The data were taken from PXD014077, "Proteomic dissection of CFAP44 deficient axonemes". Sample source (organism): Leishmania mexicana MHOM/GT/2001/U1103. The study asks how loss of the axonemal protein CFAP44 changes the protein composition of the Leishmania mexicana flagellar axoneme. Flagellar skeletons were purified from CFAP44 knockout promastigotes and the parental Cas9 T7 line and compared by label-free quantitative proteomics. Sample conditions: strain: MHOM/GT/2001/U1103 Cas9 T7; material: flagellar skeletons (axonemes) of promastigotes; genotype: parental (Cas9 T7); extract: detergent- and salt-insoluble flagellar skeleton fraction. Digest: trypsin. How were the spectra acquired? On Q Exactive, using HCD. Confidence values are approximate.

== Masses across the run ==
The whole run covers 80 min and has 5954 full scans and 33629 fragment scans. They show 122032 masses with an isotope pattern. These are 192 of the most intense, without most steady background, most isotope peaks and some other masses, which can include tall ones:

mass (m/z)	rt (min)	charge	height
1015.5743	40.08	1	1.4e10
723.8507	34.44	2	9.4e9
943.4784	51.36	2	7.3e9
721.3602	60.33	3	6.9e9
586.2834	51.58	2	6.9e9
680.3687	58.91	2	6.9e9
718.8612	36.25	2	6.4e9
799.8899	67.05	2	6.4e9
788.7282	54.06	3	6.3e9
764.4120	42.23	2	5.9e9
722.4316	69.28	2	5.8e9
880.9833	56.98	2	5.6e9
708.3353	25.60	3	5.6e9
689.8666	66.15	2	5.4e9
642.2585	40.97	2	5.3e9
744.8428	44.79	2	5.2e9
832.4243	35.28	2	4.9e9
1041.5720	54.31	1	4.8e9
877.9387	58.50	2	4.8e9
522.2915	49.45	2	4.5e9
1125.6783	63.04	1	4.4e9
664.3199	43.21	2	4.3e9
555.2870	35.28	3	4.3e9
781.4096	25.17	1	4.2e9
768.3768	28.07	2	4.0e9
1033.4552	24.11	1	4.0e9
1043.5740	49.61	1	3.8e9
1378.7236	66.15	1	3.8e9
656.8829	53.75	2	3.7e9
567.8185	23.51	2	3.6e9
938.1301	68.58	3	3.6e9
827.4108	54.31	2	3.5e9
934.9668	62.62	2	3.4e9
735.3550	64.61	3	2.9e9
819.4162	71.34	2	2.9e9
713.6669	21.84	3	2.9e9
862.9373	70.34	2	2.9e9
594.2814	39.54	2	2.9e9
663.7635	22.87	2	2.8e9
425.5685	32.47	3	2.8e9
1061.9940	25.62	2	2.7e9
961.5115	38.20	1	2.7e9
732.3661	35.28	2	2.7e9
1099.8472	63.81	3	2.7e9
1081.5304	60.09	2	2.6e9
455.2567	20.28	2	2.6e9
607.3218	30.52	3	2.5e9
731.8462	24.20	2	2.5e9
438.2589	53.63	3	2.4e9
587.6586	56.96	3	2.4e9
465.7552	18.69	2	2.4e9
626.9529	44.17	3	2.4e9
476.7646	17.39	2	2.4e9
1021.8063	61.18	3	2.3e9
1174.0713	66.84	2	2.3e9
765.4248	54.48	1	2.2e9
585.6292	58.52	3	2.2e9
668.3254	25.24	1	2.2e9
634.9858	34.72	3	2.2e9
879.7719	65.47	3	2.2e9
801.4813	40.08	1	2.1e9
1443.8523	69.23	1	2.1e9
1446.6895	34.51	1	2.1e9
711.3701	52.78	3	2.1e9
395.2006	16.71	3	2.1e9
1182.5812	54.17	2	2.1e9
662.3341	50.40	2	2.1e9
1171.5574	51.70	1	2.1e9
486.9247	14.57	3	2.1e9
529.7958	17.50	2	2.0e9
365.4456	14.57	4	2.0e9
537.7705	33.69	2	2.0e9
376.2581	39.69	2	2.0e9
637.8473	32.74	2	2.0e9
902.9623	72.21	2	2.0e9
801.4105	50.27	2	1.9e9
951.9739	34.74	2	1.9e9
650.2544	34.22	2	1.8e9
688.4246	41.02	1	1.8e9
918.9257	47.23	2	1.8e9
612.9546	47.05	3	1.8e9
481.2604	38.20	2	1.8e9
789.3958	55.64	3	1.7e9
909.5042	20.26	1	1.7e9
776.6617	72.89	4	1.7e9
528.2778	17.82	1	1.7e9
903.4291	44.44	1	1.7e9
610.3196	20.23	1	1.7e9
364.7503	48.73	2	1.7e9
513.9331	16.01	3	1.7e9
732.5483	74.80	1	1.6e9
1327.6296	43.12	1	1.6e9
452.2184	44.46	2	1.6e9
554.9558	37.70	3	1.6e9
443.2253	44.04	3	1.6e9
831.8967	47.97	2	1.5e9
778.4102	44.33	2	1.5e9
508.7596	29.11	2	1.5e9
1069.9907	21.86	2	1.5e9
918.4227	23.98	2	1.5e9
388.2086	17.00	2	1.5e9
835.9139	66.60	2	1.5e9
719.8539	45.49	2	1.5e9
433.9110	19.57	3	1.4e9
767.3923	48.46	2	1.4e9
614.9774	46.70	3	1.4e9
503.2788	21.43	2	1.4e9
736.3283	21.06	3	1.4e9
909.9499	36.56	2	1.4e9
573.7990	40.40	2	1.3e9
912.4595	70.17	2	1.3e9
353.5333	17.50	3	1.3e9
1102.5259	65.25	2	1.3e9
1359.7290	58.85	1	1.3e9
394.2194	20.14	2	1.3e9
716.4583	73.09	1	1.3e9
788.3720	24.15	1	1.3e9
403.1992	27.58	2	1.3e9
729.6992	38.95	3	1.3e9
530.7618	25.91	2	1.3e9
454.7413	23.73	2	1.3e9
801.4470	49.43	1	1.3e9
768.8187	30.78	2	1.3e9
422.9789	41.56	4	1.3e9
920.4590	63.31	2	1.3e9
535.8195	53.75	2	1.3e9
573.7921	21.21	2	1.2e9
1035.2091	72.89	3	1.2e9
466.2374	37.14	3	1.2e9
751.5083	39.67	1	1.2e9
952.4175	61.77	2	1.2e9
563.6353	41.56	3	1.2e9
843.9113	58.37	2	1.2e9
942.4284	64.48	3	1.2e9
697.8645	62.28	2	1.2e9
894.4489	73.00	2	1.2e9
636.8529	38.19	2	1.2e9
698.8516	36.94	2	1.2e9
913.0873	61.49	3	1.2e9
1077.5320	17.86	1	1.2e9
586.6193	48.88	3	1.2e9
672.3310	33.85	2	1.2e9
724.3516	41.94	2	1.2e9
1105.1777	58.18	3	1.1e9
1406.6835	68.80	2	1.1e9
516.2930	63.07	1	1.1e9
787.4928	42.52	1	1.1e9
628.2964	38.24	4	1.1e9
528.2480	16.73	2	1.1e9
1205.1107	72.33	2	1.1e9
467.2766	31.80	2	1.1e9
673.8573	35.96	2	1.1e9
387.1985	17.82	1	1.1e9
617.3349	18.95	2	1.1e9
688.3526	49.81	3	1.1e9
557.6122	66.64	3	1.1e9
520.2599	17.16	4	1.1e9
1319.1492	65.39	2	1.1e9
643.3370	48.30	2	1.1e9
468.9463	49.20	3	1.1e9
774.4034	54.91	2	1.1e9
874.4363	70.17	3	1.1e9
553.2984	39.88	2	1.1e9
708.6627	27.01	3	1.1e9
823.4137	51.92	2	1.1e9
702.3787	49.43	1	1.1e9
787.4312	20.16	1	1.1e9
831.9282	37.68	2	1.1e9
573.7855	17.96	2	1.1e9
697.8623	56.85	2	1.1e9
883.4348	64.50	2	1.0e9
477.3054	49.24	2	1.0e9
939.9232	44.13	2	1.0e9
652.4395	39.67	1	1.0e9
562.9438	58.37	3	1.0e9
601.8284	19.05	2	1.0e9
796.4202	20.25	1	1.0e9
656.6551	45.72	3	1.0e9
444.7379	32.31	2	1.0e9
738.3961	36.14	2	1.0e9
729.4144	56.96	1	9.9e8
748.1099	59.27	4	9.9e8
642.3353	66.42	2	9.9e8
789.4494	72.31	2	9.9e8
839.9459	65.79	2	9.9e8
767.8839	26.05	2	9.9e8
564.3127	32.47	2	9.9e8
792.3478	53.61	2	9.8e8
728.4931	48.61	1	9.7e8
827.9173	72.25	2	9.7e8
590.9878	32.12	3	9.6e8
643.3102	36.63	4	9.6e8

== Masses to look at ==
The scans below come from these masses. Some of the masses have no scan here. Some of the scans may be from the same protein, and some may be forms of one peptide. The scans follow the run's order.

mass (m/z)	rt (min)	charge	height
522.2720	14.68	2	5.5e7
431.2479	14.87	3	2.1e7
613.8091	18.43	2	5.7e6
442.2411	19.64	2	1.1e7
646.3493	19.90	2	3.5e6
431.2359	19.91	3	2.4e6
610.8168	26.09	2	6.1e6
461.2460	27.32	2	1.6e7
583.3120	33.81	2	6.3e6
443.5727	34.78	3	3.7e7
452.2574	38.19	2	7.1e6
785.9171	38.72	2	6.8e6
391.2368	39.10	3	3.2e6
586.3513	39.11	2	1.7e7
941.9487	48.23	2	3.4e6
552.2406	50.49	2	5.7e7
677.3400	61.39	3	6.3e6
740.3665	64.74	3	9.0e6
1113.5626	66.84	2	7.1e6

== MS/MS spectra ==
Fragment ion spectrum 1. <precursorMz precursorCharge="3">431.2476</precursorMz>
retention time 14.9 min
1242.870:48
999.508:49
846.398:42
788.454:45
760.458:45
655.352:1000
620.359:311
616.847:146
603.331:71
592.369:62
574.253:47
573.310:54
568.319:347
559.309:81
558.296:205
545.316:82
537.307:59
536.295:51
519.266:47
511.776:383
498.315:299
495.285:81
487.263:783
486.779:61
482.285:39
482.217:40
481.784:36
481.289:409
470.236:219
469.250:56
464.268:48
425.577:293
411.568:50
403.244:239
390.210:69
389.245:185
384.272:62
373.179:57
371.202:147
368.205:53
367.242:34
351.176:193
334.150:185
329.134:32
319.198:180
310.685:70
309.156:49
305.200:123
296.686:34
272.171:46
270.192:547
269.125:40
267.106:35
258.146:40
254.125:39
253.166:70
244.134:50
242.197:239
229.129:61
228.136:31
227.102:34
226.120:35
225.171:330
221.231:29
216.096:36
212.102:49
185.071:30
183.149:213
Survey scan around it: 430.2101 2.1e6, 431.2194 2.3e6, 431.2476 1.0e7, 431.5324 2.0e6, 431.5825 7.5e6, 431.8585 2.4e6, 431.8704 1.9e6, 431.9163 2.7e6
Matches:
- RLPNRPAPSQR 90%
Source protein: Fatty acid desaturase (LMXM_07_1090, E9ALC8)
Annotation: {"390.210": "y_3", "487.263": "y_4", "244.134": "y_4++", "558.296": "y_5", "655.352": "y_6", "511.776": "y_9++", "568.319": "y_10++", "270.192": "b_2", "367.242": "b_3", "481.289": "b_4", "319.198": "b_5++", "403.244": "b_7++", "495.285": "b_9++", "559.309": "b_10++", "373.179": "y_3-NH3", "469.250": "y_4-H2O", "470.236": "y_4-NH3", "253.166": "b_2-NH3", "464.268": "b_4-NH3", "620.359": "b_5-NH3", "310.685": "b_5-NH3++", "788.454": "b_7-NH3", "486.779": "b_9-NH3++", "242.197": "a_2", "425.577": "p-NH3+++", "212.102": "int(PN)", "216.096": "int(SQ)", "368.205": "int(PNR)", "536.295": "int(PNRPA)"}

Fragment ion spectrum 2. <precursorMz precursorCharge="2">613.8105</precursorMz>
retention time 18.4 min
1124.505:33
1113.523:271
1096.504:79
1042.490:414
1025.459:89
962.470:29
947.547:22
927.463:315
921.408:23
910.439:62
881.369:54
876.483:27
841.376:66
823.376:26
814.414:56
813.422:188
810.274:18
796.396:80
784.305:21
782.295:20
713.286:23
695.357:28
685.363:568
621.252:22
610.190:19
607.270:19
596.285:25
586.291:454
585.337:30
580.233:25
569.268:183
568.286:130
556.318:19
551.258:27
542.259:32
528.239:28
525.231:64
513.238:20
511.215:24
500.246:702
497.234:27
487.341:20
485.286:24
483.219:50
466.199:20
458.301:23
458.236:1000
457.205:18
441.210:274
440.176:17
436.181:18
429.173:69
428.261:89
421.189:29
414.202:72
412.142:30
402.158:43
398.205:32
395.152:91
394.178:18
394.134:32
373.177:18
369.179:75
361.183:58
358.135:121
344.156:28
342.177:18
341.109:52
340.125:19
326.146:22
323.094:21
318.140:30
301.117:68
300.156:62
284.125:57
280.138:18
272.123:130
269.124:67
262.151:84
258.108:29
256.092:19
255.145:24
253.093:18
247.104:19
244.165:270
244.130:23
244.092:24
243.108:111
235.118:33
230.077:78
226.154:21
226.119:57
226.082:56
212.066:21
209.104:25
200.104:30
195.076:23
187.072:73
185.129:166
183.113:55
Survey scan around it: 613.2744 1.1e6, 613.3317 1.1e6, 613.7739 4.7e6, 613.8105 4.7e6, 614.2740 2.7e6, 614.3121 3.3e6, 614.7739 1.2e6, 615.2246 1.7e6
Matches:
- IADNQVQPGER 99%
Source protein: Ribonuclease II-like protein (LMXM_28_0450, E9AZK5)
Annotation: {"361.183": "y_3", "458.236": "y_4", "586.291": "y_5", "685.363": "y_6", "813.422": "y_7", "927.463": "y_8", "1042.490": "y_9", "1113.523": "y_10", "185.129": "b_2", "300.156": "b_3", "414.202": "b_4", "542.259": "b_5", "344.156": "y_3-NH3", "441.210": "y_4-NH3", "568.286": "y_5-H2O", "569.268": "y_5-NH3", "796.396": "y_7-NH3", "398.205": "y_7-H2O++", "910.439": "y_8-NH3", "1025.459": "y_9-NH3", "513.238": "y_9-NH3++", "1096.504": "y_10-NH3", "525.231": "b_5-NH3", "187.072": "int(AD)", "226.119": "int(QP)", "230.077": "int(DN)", "243.108": "int(NQ)", "284.125": "int(PGE)", "301.117": "int(ADN)", "342.177": "int(NQV)", "358.135": "int(DNQ)", "429.173": "int(ADNQ)", "457.205": "int(DNQV)"}

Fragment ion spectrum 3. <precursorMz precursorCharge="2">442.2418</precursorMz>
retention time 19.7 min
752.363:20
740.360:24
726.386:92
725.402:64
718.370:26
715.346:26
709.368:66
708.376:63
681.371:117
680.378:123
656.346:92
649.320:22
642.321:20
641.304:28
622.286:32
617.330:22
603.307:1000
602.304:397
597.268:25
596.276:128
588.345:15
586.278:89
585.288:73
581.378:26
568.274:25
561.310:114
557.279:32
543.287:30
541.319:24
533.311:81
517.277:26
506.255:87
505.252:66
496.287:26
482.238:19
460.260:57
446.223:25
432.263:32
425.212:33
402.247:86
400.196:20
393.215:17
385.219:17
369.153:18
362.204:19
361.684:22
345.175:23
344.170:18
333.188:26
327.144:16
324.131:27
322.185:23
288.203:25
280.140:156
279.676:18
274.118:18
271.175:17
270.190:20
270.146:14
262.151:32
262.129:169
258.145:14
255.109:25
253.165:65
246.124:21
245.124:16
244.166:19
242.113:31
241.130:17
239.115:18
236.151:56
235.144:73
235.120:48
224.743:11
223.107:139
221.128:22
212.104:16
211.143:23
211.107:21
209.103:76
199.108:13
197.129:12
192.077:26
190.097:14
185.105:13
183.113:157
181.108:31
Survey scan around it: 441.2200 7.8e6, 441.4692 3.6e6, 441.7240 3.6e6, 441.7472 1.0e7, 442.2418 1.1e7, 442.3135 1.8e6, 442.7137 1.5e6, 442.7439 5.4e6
Matches:
- AHATAVASR 70%
Source protein: Uncharacterized protein (LMXM_03_0820, E9AJW5), if the peptide is right
Annotation: {"262.151": "y_2", "333.188": "y_3", "209.103": "b_2", "280.140": "b_3", "709.368": "b_8", "245.124": "y_2-NH3", "262.129": "b_3-H2O", "181.108": "a_2", "681.371": "a_8"}

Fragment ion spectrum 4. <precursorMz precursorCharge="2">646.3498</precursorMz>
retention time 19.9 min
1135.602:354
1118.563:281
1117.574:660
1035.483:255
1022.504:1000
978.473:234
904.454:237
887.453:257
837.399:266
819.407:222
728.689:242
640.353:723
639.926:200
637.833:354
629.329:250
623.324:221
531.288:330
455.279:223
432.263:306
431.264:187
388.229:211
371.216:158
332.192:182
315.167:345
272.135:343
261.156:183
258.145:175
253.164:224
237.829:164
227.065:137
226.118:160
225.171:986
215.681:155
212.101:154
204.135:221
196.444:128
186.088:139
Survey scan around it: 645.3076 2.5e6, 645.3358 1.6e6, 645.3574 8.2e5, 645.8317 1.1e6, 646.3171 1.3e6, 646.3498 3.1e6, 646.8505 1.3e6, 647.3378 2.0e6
Matches:
- RIANANYTVNR 99%
Source protein: Succinate dehydrogenase (LMXM_15_0990, E9AQ98)
Annotation: {"388.229": "y_3", "1022.504": "y_9", "1135.602": "y_10", "455.279": "b_4", "640.353": "b_6", "904.454": "b_8", "1117.574": "b_10", "272.135": "y_2-NH3", "819.407": "y_7-H2O", "1118.563": "y_10-NH3", "253.164": "b_2-NH3", "623.324": "b_6-NH3", "887.453": "b_8-NH3", "637.833": "p-NH3++", "186.088": "int(AN)", "315.167": "int(TVN)"}

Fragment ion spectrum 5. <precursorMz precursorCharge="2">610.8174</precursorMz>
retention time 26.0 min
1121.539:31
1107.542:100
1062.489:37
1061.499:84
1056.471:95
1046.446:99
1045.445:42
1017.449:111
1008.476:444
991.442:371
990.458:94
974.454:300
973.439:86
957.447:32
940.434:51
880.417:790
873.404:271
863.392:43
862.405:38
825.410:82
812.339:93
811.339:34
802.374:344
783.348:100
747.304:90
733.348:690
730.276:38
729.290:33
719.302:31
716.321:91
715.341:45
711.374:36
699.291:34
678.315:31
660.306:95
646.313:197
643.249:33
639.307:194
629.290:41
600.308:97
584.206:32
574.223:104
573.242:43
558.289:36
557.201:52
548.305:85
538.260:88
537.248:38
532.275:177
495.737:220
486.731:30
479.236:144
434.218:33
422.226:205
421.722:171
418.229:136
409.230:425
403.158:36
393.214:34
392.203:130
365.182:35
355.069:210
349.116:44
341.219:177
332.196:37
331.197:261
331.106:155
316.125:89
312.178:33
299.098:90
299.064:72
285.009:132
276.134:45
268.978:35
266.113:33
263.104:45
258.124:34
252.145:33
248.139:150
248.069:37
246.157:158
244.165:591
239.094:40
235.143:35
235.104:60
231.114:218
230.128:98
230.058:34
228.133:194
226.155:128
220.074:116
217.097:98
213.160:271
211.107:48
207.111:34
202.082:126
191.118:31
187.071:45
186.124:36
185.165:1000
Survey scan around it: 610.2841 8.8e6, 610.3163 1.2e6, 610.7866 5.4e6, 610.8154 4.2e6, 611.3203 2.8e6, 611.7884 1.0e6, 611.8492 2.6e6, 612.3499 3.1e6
Matches:
- IVQFSNNSSPK 99%
Source protein: Ethanolamine-phosphate cytidylyltransferase (LMXM_31_0890, E9B2L3)
Annotation: {"244.165": "y_2", "331.197": "y_3", "418.229": "y_4", "532.275": "y_5", "646.313": "y_6", "733.348": "y_7", "880.417": "y_8", "1008.476": "y_9", "1107.542": "y_10", "213.160": "b_2", "341.219": "b_3", "226.155": "y_2-H2O", "258.124": "y_5-NH3++", "629.290": "y_6-NH3", "715.341": "y_7-H2O", "716.321": "y_7-NH3", "862.405": "y_8-H2O", "863.392": "y_8-NH3", "990.458": "y_9-H2O", "991.442": "y_9-NH3", "495.737": "y_9-H2O++", "558.289": "b_5-NH3", "873.404": "b_8-NH3", "185.165": "a_2", "202.082": "int(SN)", "228.133": "int(VQ)", "248.139": "int(QF-CO)", "276.134": "int(QF)", "316.125": "int(SNN)", "403.158": "int(SNNS)"}
Likely also present: C(cam)STAYTEYAR (2+), giving y_2 246.157, b_2 248.069, b_3 349.116, y_4 538.260, y_5 639.307, y_6 802.374, y_8 974.454

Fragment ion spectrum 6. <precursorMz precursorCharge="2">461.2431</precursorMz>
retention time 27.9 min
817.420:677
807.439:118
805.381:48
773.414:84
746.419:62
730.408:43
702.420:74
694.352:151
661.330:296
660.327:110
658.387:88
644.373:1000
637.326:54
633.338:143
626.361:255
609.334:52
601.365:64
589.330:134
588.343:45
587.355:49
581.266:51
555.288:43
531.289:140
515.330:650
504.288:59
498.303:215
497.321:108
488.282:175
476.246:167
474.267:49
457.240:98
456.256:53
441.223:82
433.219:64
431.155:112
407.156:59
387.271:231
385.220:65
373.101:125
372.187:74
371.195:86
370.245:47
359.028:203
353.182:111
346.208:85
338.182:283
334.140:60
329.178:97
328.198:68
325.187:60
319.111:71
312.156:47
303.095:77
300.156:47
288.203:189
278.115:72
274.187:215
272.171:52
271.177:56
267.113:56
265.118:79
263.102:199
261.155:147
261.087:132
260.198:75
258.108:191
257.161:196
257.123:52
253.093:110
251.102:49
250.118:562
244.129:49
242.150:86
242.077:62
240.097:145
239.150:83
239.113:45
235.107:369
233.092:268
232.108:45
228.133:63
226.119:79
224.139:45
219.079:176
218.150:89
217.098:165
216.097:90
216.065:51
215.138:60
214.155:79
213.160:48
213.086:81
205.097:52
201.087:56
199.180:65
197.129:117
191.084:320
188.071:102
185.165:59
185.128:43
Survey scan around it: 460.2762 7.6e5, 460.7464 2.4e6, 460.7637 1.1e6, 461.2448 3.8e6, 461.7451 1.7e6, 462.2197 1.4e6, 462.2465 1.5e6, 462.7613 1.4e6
Matches:
- NYEQIVR 99%
Source protein: Amino acid permease (LMXM_27_0670, E9AYW8)
Annotation: {"274.187": "y_2", "387.271": "y_3", "515.330": "y_4", "644.373": "y_5", "807.439": "y_6", "278.115": "b_2", "407.156": "b_3", "257.161": "y_2-NH3", "370.245": "y_3-NH3", "497.321": "y_4-H2O", "498.303": "y_4-NH3", "626.361": "y_5-H2O", "261.087": "b_2-NH3", "250.118": "a_2", "353.182": "int(EQI-H2O)", "371.195": "int(EQI)"}

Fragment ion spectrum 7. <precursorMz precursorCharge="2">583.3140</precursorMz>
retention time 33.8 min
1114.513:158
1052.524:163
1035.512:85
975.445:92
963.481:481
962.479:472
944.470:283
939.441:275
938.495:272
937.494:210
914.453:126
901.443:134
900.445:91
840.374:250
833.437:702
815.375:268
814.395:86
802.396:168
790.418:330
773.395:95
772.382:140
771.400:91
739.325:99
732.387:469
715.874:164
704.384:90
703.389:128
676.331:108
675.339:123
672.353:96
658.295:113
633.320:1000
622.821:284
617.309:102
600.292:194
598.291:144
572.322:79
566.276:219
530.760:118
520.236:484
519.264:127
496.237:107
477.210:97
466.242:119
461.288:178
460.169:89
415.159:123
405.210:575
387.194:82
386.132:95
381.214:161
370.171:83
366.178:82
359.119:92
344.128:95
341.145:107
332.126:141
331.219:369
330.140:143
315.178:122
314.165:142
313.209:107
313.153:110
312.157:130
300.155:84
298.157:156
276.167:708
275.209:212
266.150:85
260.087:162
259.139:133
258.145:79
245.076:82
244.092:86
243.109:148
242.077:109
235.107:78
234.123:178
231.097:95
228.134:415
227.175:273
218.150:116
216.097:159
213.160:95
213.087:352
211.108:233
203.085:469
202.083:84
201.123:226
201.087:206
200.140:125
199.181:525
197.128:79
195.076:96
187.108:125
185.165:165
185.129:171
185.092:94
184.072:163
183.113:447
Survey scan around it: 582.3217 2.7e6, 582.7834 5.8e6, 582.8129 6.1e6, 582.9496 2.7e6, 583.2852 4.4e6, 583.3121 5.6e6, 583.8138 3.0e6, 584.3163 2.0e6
Matches:
- LLVTNEDYAK 90%
Source protein: ATP-dependent RNA helicase (LMXM_27_1300, E9AZ36)
Annotation: {"218.150": "y_2", "381.214": "y_3", "496.237": "y_4", "739.325": "y_6", "840.374": "y_7", "939.441": "y_8", "1052.524": "y_9", "227.175": "b_2", "200.140": "y_2-H2O", "201.123": "y_2-NH3", "199.181": "a_2"}

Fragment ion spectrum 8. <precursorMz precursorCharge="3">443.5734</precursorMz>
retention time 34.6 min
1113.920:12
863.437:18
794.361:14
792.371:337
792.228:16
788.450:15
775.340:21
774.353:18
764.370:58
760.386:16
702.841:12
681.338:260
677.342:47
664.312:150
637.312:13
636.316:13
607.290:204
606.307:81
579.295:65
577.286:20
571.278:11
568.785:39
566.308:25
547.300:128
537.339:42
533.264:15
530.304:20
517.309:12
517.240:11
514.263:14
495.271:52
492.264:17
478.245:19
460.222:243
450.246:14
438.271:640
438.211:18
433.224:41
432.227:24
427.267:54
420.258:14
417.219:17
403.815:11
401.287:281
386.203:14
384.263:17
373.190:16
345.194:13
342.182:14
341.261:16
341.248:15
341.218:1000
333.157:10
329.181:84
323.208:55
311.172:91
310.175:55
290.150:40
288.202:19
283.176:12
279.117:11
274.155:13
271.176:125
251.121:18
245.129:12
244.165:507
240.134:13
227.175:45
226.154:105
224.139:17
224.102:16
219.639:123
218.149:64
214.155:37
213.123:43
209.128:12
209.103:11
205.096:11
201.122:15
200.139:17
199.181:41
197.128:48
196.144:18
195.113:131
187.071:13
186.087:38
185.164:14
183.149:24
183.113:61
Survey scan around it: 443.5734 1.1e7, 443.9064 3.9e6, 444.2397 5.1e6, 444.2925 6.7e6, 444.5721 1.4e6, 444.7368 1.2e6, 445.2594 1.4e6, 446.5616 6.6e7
Matches:
- LSDC(cam)VSRGLPPK 60%
Source protein: Uncharacterized protein (LMXM_30_1420, E9B1U1), if the peptide is right
Annotation: {"244.165": "y_2", "341.218": "y_3", "427.267": "y_8++", "201.122": "b_2", "226.154": "y_2-H2O", "323.208": "y_3-H2O", "183.113": "b_2-H2O"}

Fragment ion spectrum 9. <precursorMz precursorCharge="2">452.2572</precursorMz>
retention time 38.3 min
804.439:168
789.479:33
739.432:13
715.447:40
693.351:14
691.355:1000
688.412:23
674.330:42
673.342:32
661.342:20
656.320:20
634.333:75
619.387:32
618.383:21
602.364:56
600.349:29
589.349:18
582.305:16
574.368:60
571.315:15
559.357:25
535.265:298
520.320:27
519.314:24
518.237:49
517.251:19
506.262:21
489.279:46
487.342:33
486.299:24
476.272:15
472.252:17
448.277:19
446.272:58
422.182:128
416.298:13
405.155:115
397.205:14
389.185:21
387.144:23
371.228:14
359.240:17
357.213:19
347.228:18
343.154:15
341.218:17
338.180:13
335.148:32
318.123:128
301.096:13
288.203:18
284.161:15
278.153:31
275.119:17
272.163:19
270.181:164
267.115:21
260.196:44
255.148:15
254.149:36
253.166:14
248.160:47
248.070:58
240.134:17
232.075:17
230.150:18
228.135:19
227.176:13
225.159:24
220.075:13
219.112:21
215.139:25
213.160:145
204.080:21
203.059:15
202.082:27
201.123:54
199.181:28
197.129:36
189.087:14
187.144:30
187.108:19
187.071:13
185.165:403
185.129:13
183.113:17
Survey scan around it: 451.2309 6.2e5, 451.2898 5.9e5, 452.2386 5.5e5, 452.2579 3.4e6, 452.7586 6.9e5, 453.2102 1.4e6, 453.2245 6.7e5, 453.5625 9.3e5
Matches:
- VLGVLSC(cam)R 99%
Source protein: Ethanolamine-phosphate cytidylyltransferase (LMXM_31_0890, E9B2L3)
Annotation: {"335.148": "y_2", "422.182": "y_3", "535.265": "y_4", "634.333": "y_5", "691.355": "y_6", "804.439": "y_7", "213.160": "b_2", "270.181": "b_3", "318.123": "y_2-NH3", "405.155": "y_3-NH3", "517.251": "y_4-H2O", "518.237": "y_4-NH3", "673.342": "y_6-H2O", "674.330": "y_6-NH3", "185.165": "a_2", "183.113": "int(LS-H2O)", "201.123": "int(LS)", "220.075": "int(SC(cam)-CO)", "248.070": "int(SC(cam))", "357.213": "int(GVLS)"}

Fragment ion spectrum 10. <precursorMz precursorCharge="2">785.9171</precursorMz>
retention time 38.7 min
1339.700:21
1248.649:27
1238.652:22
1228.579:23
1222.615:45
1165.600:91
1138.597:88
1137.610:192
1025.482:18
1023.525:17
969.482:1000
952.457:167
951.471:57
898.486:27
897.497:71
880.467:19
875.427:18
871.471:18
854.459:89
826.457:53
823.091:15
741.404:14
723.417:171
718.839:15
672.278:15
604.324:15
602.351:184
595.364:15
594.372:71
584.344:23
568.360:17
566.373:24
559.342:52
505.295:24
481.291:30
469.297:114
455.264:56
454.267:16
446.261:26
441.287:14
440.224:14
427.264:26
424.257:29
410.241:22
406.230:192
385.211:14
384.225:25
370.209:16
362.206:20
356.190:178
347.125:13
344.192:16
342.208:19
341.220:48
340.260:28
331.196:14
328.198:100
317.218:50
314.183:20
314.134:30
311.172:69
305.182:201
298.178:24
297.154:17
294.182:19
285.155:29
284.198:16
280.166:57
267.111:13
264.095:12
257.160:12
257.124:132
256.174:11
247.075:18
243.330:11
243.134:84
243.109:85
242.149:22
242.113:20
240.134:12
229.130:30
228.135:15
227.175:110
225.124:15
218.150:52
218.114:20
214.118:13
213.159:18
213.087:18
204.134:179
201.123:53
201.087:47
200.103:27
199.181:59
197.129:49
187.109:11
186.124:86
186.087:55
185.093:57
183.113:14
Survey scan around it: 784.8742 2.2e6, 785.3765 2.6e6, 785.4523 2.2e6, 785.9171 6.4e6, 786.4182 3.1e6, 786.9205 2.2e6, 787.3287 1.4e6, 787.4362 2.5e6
Matches:
- RVGPAIEMDPVTTGK 99%
Source protein: Succinate dehydrogenase (LMXM_15_0990, E9AQ98)
Annotation: {"204.134": "y_2", "305.182": "y_3", "406.230": "y_4", "505.295": "y_5", "602.351": "y_6", "256.174": "b_2", "481.291": "b_5", "594.372": "b_6", "723.417": "b_7", "362.206": "b_7++", "854.459": "b_8", "969.482": "b_9", "1165.600": "b_11", "186.124": "y_2-H2O", "187.109": "y_2-NH3", "584.344": "y_6-H2O", "951.471": "b_9-H2O", "952.457": "b_9-NH3", "1248.649": "b_12-H2O", "826.457": "a_8", "1137.610": "a_11", "183.113": "int(VT-H2O)", "185.093": "int(DP-CO)", "197.129": "int(PV)", "201.123": "int(VT)", "213.087": "int(DP)", "225.124": "int(IE-H2O)", "243.134": "int(IE)", "247.075": "int(MD)", "280.166": "int(PVT-H2O)", "298.178": "int(PVT)"}

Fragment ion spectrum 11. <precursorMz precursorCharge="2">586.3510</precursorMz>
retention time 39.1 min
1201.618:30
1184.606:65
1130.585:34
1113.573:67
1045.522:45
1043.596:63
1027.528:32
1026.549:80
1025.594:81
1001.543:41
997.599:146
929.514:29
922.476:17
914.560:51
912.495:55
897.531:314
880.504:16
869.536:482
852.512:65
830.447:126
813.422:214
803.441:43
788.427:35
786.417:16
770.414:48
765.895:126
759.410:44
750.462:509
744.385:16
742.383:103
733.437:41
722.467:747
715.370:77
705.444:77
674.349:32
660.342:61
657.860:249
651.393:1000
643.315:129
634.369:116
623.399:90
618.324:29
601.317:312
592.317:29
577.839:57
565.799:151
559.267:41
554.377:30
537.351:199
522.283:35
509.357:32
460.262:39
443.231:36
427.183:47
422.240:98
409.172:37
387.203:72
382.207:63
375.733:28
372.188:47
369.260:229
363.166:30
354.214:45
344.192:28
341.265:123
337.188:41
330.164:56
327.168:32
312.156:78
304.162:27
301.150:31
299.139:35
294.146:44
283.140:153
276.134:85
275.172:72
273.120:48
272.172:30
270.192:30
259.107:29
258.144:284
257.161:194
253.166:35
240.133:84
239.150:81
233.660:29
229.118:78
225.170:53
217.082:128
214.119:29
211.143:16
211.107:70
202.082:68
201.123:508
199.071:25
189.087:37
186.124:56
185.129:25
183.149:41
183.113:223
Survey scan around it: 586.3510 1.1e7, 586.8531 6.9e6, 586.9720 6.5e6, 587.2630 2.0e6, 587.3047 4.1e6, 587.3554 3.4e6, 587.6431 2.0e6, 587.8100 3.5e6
Matches:
- RLVPANVFQK 99%
Source protein: Amino acid permease (LMXM_27_0670, E9AYW8)
Annotation: {"275.172": "y_2", "422.240": "y_3", "803.441": "y_7", "270.192": "b_2", "369.260": "b_3", "537.351": "b_5", "651.393": "b_6", "750.462": "b_7", "375.733": "b_7++", "897.531": "b_8", "1025.594": "b_9", "257.161": "y_2-H2O", "258.144": "y_2-NH3", "618.324": "y_5-NH3", "786.417": "y_7-NH3", "253.166": "b_2-NH3", "634.369": "b_6-NH3", "733.437": "b_7-NH3", "880.504": "b_8-NH3", "341.265": "a_3", "509.357": "a_5", "623.399": "a_6", "722.467": "a_7", "869.536": "a_8", "997.599": "a_9", "577.839": "p-NH3++", "283.140": "int(PAN)", "382.207": "int(VPAN)"}

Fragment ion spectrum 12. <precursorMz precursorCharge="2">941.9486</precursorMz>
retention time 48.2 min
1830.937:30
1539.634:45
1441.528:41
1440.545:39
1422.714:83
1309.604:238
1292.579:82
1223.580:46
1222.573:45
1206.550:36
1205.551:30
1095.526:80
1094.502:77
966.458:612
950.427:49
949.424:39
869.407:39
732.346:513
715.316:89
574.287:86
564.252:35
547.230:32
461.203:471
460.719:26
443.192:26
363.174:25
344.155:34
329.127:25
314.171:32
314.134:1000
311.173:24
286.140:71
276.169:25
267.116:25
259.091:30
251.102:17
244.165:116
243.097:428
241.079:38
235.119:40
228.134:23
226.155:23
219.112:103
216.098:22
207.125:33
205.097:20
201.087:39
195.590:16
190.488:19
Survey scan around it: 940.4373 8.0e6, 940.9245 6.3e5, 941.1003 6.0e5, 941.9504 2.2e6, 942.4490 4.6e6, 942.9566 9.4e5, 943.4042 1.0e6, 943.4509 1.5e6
Matches:
- (ac)-AEAFLSQQPHPAC(cam)QTR 99%
Source protein: Choline/Carnitine o-acyltransferase-like protein (LMXM_19_1540, E9ASA7)
Annotation: {"276.169": "y_2", "564.252": "y_4", "732.346": "y_6", "869.407": "y_7", "966.458": "y_8", "1222.573": "y_10", "1309.604": "y_11", "243.097": "b_2", "314.134": "b_3", "461.203": "b_4", "574.287": "b_5", "547.230": "y_4-NH3", "715.316": "y_6-NH3", "949.424": "y_8-NH3", "1205.551": "y_10-NH3", "1292.579": "y_11-NH3", "443.192": "b_4-H2O", "286.140": "a_3", "201.087": "int(EA)", "207.125": "int(PH-CO)", "216.098": "int(SQ)", "219.112": "int(AF)", "235.119": "int(PH)", "329.127": "int(PAC(cam))", "344.155": "int(SQQ)", "363.174": "int(QPH)", "1206.550": "y_10-NH3 M+1", "1223.580": "y_10 M+1"}

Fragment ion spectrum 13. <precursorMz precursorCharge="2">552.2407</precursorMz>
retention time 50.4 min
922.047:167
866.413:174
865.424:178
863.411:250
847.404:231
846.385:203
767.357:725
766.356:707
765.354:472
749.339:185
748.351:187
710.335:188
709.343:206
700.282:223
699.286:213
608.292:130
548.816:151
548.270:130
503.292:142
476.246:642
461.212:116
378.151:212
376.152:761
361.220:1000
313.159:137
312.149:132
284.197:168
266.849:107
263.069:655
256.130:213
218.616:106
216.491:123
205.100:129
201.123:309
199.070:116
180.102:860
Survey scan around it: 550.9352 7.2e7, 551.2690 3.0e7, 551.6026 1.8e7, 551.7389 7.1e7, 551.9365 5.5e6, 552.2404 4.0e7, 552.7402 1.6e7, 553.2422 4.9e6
Matches:
- SYSASC(cam)TATR 45%
Source protein: Uncharacterized protein (LMXM_34_4125, E9B6U2), if the peptide is right
Annotation: {"608.292": "y_5", "766.356": "y_7", "748.351": "y_7-H2O", "749.339": "y_7-NH3"}

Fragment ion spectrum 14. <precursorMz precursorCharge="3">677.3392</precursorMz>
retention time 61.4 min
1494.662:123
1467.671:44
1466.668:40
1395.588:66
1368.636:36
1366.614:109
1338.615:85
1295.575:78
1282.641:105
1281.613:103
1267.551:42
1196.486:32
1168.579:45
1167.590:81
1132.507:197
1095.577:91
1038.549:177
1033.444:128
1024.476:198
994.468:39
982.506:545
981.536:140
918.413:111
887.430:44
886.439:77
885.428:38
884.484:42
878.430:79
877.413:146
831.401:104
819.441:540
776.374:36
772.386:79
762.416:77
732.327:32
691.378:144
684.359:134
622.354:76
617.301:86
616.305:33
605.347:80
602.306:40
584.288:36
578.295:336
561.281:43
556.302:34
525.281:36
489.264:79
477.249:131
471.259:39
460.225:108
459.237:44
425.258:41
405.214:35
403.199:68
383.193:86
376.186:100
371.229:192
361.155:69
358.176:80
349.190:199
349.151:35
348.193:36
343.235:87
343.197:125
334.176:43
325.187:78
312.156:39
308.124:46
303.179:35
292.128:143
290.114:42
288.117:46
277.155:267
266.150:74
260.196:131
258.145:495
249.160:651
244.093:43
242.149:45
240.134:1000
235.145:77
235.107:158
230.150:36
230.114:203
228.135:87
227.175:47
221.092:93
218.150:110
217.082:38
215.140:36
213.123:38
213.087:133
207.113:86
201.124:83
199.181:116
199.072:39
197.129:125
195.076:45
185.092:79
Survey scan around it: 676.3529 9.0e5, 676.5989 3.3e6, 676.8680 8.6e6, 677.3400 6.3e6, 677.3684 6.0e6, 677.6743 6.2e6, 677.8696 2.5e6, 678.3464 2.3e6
Matches:
- SAESFLLN(deam)EGPSLQMHLR 70%
- SAESFLLNEGPSLQMHLR isolated at M+1 15%
Source protein: Choline/Carnitine o-acyltransferase-like protein (LMXM_19_1540, E9ASA7)
Annotation for the leading candidate: {"425.258": "y_3", "556.302": "y_4", "684.359": "y_5", "884.484": "y_7", "981.536": "y_8", "1038.549": "y_9", "1167.590": "y_10", "1282.641": "y_11", "288.117": "b_3", "334.176": "y_5-NH3++", "819.441": "y_14-H2O++", "617.301": "b_6-H2O"}

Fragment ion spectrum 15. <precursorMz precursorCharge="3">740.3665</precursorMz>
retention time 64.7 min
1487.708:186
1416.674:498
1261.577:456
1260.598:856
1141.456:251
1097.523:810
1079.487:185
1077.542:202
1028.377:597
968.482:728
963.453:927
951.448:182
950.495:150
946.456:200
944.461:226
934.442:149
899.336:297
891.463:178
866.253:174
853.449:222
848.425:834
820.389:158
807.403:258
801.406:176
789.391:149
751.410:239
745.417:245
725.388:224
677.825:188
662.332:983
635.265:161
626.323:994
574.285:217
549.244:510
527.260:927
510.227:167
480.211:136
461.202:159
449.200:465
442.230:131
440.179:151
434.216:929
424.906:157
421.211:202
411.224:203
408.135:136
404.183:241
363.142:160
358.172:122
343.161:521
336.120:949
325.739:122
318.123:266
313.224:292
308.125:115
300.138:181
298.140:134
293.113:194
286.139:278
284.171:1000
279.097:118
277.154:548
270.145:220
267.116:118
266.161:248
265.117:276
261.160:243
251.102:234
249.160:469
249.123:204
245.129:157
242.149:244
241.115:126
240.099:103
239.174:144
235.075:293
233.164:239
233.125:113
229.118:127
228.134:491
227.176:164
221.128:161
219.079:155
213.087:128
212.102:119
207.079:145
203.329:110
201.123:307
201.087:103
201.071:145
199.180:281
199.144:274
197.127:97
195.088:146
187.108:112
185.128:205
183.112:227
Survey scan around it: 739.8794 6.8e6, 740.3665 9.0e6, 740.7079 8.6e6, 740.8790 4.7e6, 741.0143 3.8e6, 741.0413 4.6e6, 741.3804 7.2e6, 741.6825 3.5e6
Matches:
- GLGDYLIAGVYEDQVVNEHK 90%
Source protein: Ethanolamine-phosphate cytidylyltransferase (LMXM_31_0890, E9B2L3)
Annotation: {"284.171": "y_2", "527.260": "y_4", "626.323": "y_5", "725.388": "y_6", "853.449": "y_7", "968.482": "y_8", "1097.523": "y_9", "1260.598": "y_10", "1416.674": "y_12", "1487.708": "y_13", "228.134": "b_3", "343.161": "b_4", "266.161": "y_2-H2O", "510.227": "y_4-NH3", "951.448": "y_8-NH3", "848.425": "y_15-H2O++", "242.149": "int(IAG)", "286.139": "int(LGD)", "336.120": "int(GDY)", "442.230": "int(DQVV)", "449.200": "int(LGDY)"}

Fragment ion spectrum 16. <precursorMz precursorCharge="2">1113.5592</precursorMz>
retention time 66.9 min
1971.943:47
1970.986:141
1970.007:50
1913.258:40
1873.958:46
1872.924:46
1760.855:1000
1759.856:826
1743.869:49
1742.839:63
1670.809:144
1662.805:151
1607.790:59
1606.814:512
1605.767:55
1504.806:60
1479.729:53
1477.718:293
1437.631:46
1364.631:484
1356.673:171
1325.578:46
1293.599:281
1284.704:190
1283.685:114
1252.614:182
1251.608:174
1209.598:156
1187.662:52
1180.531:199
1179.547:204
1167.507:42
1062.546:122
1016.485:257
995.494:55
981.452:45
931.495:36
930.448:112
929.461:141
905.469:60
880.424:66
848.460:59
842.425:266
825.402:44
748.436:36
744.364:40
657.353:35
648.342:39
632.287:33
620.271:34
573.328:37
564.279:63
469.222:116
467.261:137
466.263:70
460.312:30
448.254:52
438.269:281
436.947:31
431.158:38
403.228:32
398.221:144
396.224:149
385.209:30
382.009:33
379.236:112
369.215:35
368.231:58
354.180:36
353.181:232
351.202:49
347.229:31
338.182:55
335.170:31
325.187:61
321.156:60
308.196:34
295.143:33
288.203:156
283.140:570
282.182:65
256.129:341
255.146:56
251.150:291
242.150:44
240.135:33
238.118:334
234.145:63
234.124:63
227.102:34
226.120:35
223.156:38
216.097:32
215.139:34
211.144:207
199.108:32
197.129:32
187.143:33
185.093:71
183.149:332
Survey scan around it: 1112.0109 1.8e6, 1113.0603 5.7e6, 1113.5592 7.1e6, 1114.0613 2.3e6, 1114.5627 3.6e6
Matches:
- PSAPLPGQLANYSSPLYMYR isolated at M+1 99%
Source protein: Succinate dehydrogenase (LMXM_15_0990, E9AQ98)
Annotation: {"338.182": "y_2", "469.222": "y_3", "632.287": "y_4", "842.425": "y_6", "929.461": "y_7", "1016.485": "y_8", "1179.547": "y_9", "1293.599": "y_10", "1364.631": "y_11", "1477.718": "y_12", "1605.767": "y_13", "1662.805": "y_14", "1759.856": "y_15", "880.424": "y_15++", "1872.924": "y_16", "1970.007": "y_17", "185.093": "b_2", "256.129": "b_3", "353.181": "b_4", "466.263": "b_5", "321.156": "y_2-NH3", "825.402": "y_6-NH3", "1742.839": "y_15-NH3", "238.118": "b_3-H2O", "335.170": "b_4-H2O", "448.254": "b_5-H2O", "325.187": "a_4", "438.269": "a_5", "282.182": "int(APL)", "283.140": "int(PGQ)", "308.196": "int(PLP)", "369.215": "int(SAPL)", "379.236": "int(APLP)", "385.209": "int(SSPL)", "396.224": "int(LPGQ)", "467.261": "int(PGQLA)", "1760.855": "y_15 M+1"}

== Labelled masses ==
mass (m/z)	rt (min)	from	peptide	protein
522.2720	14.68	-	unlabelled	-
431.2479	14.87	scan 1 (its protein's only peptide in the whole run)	RLPNRPAPSQR	Fatty acid desaturase (E9ALC8) (rests on one peptide)
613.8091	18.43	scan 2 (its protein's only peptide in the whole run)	IADNQVQPGER	Ribonuclease II-like protein (E9AZK5) (rests on one peptide)
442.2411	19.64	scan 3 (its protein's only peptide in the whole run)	AHATAVASR (uncertain)	Uncharacterized protein (E9AJW5), if the peptide is right (rests on one peptide)
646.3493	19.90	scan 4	RIANANYTVNR	Succinate dehydrogenase (E9AQ98)
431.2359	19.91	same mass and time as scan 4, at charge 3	RIANANYTVNR	Succinate dehydrogenase (E9AQ98)
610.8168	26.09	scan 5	IVQFSNNSSPK	Ethanolamine-phosphate cytidylyltransferase (E9B2L3)
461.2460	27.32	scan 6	NYEQIVR	Amino acid permease (E9AYW8)
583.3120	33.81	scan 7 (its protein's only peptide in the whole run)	LLVTNEDYAK	ATP-dependent RNA helicase (E9AZ36) (rests on one peptide)
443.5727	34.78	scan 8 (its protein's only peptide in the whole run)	LSDC(cam)VSRGLPPK (uncertain)	Uncharacterized protein (E9B1U1), if the peptide is right (rests on one peptide)
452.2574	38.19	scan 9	VLGVLSC(cam)R	Ethanolamine-phosphate cytidylyltransferase (E9B2L3)
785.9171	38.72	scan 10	RVGPAIEMDPVTTGK	Succinate dehydrogenase (E9AQ98)
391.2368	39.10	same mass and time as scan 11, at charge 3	RLVPANVFQK	Amino acid permease (E9AYW8)
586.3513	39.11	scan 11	RLVPANVFQK	Amino acid permease (E9AYW8)
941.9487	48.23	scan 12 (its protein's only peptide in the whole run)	(ac)-AEAFLSQQPHPAC(cam)QTR	Choline/Carnitine o-acyltransferase-like protein (E9ASA7) (rests on one peptide)
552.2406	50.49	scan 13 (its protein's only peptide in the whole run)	SYSASC(cam)TATR (only a guess)	Uncharacterized protein (E9B6U2), if the peptide is right (rests on one peptide)
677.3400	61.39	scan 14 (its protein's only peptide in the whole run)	SAESFLLN(deam)EGPSLQMHLR (uncertain)	Choline/Carnitine o-acyltransferase-like protein (E9ASA7) (rests on one peptide)
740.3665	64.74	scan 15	GLGDYLIAGVYEDQVVNEHK	Ethanolamine-phosphate cytidylyltransferase (E9B2L3)
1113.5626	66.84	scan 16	PSAPLPGQLANYSSPLYMYR isolated at M+1	Succinate dehydrogenase (E9AQ98)

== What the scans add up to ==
- Scans 4, 10 and 16: 3 peptides of Succinate dehydrogenase (LMXM_15_0990, E9AQ98). These scans cover residues 2-21, 51-61 and 172-186 of its 197 residues.
- Scans 5, 9 and 15: 3 peptides of Ethanolamine-phosphate cytidylyltransferase (LMXM_31_0890, E9B2L3). These scans cover residues 218-228, 256-275 and 288-295 of its 402 residues.
- Scans 6 and 11: 2 peptides of Amino acid permease (LMXM_27_0670, E9AYW8). These scans cover residues 85-94 and 165-171 of its 500 residues.
- Scans 12 and 14: 2 peptides of Choline/Carnitine o-acyltransferase-like protein (LMXM_19_1540, E9ASA7). These scans cover residues 2-17 and 231-248 of its 865 residues.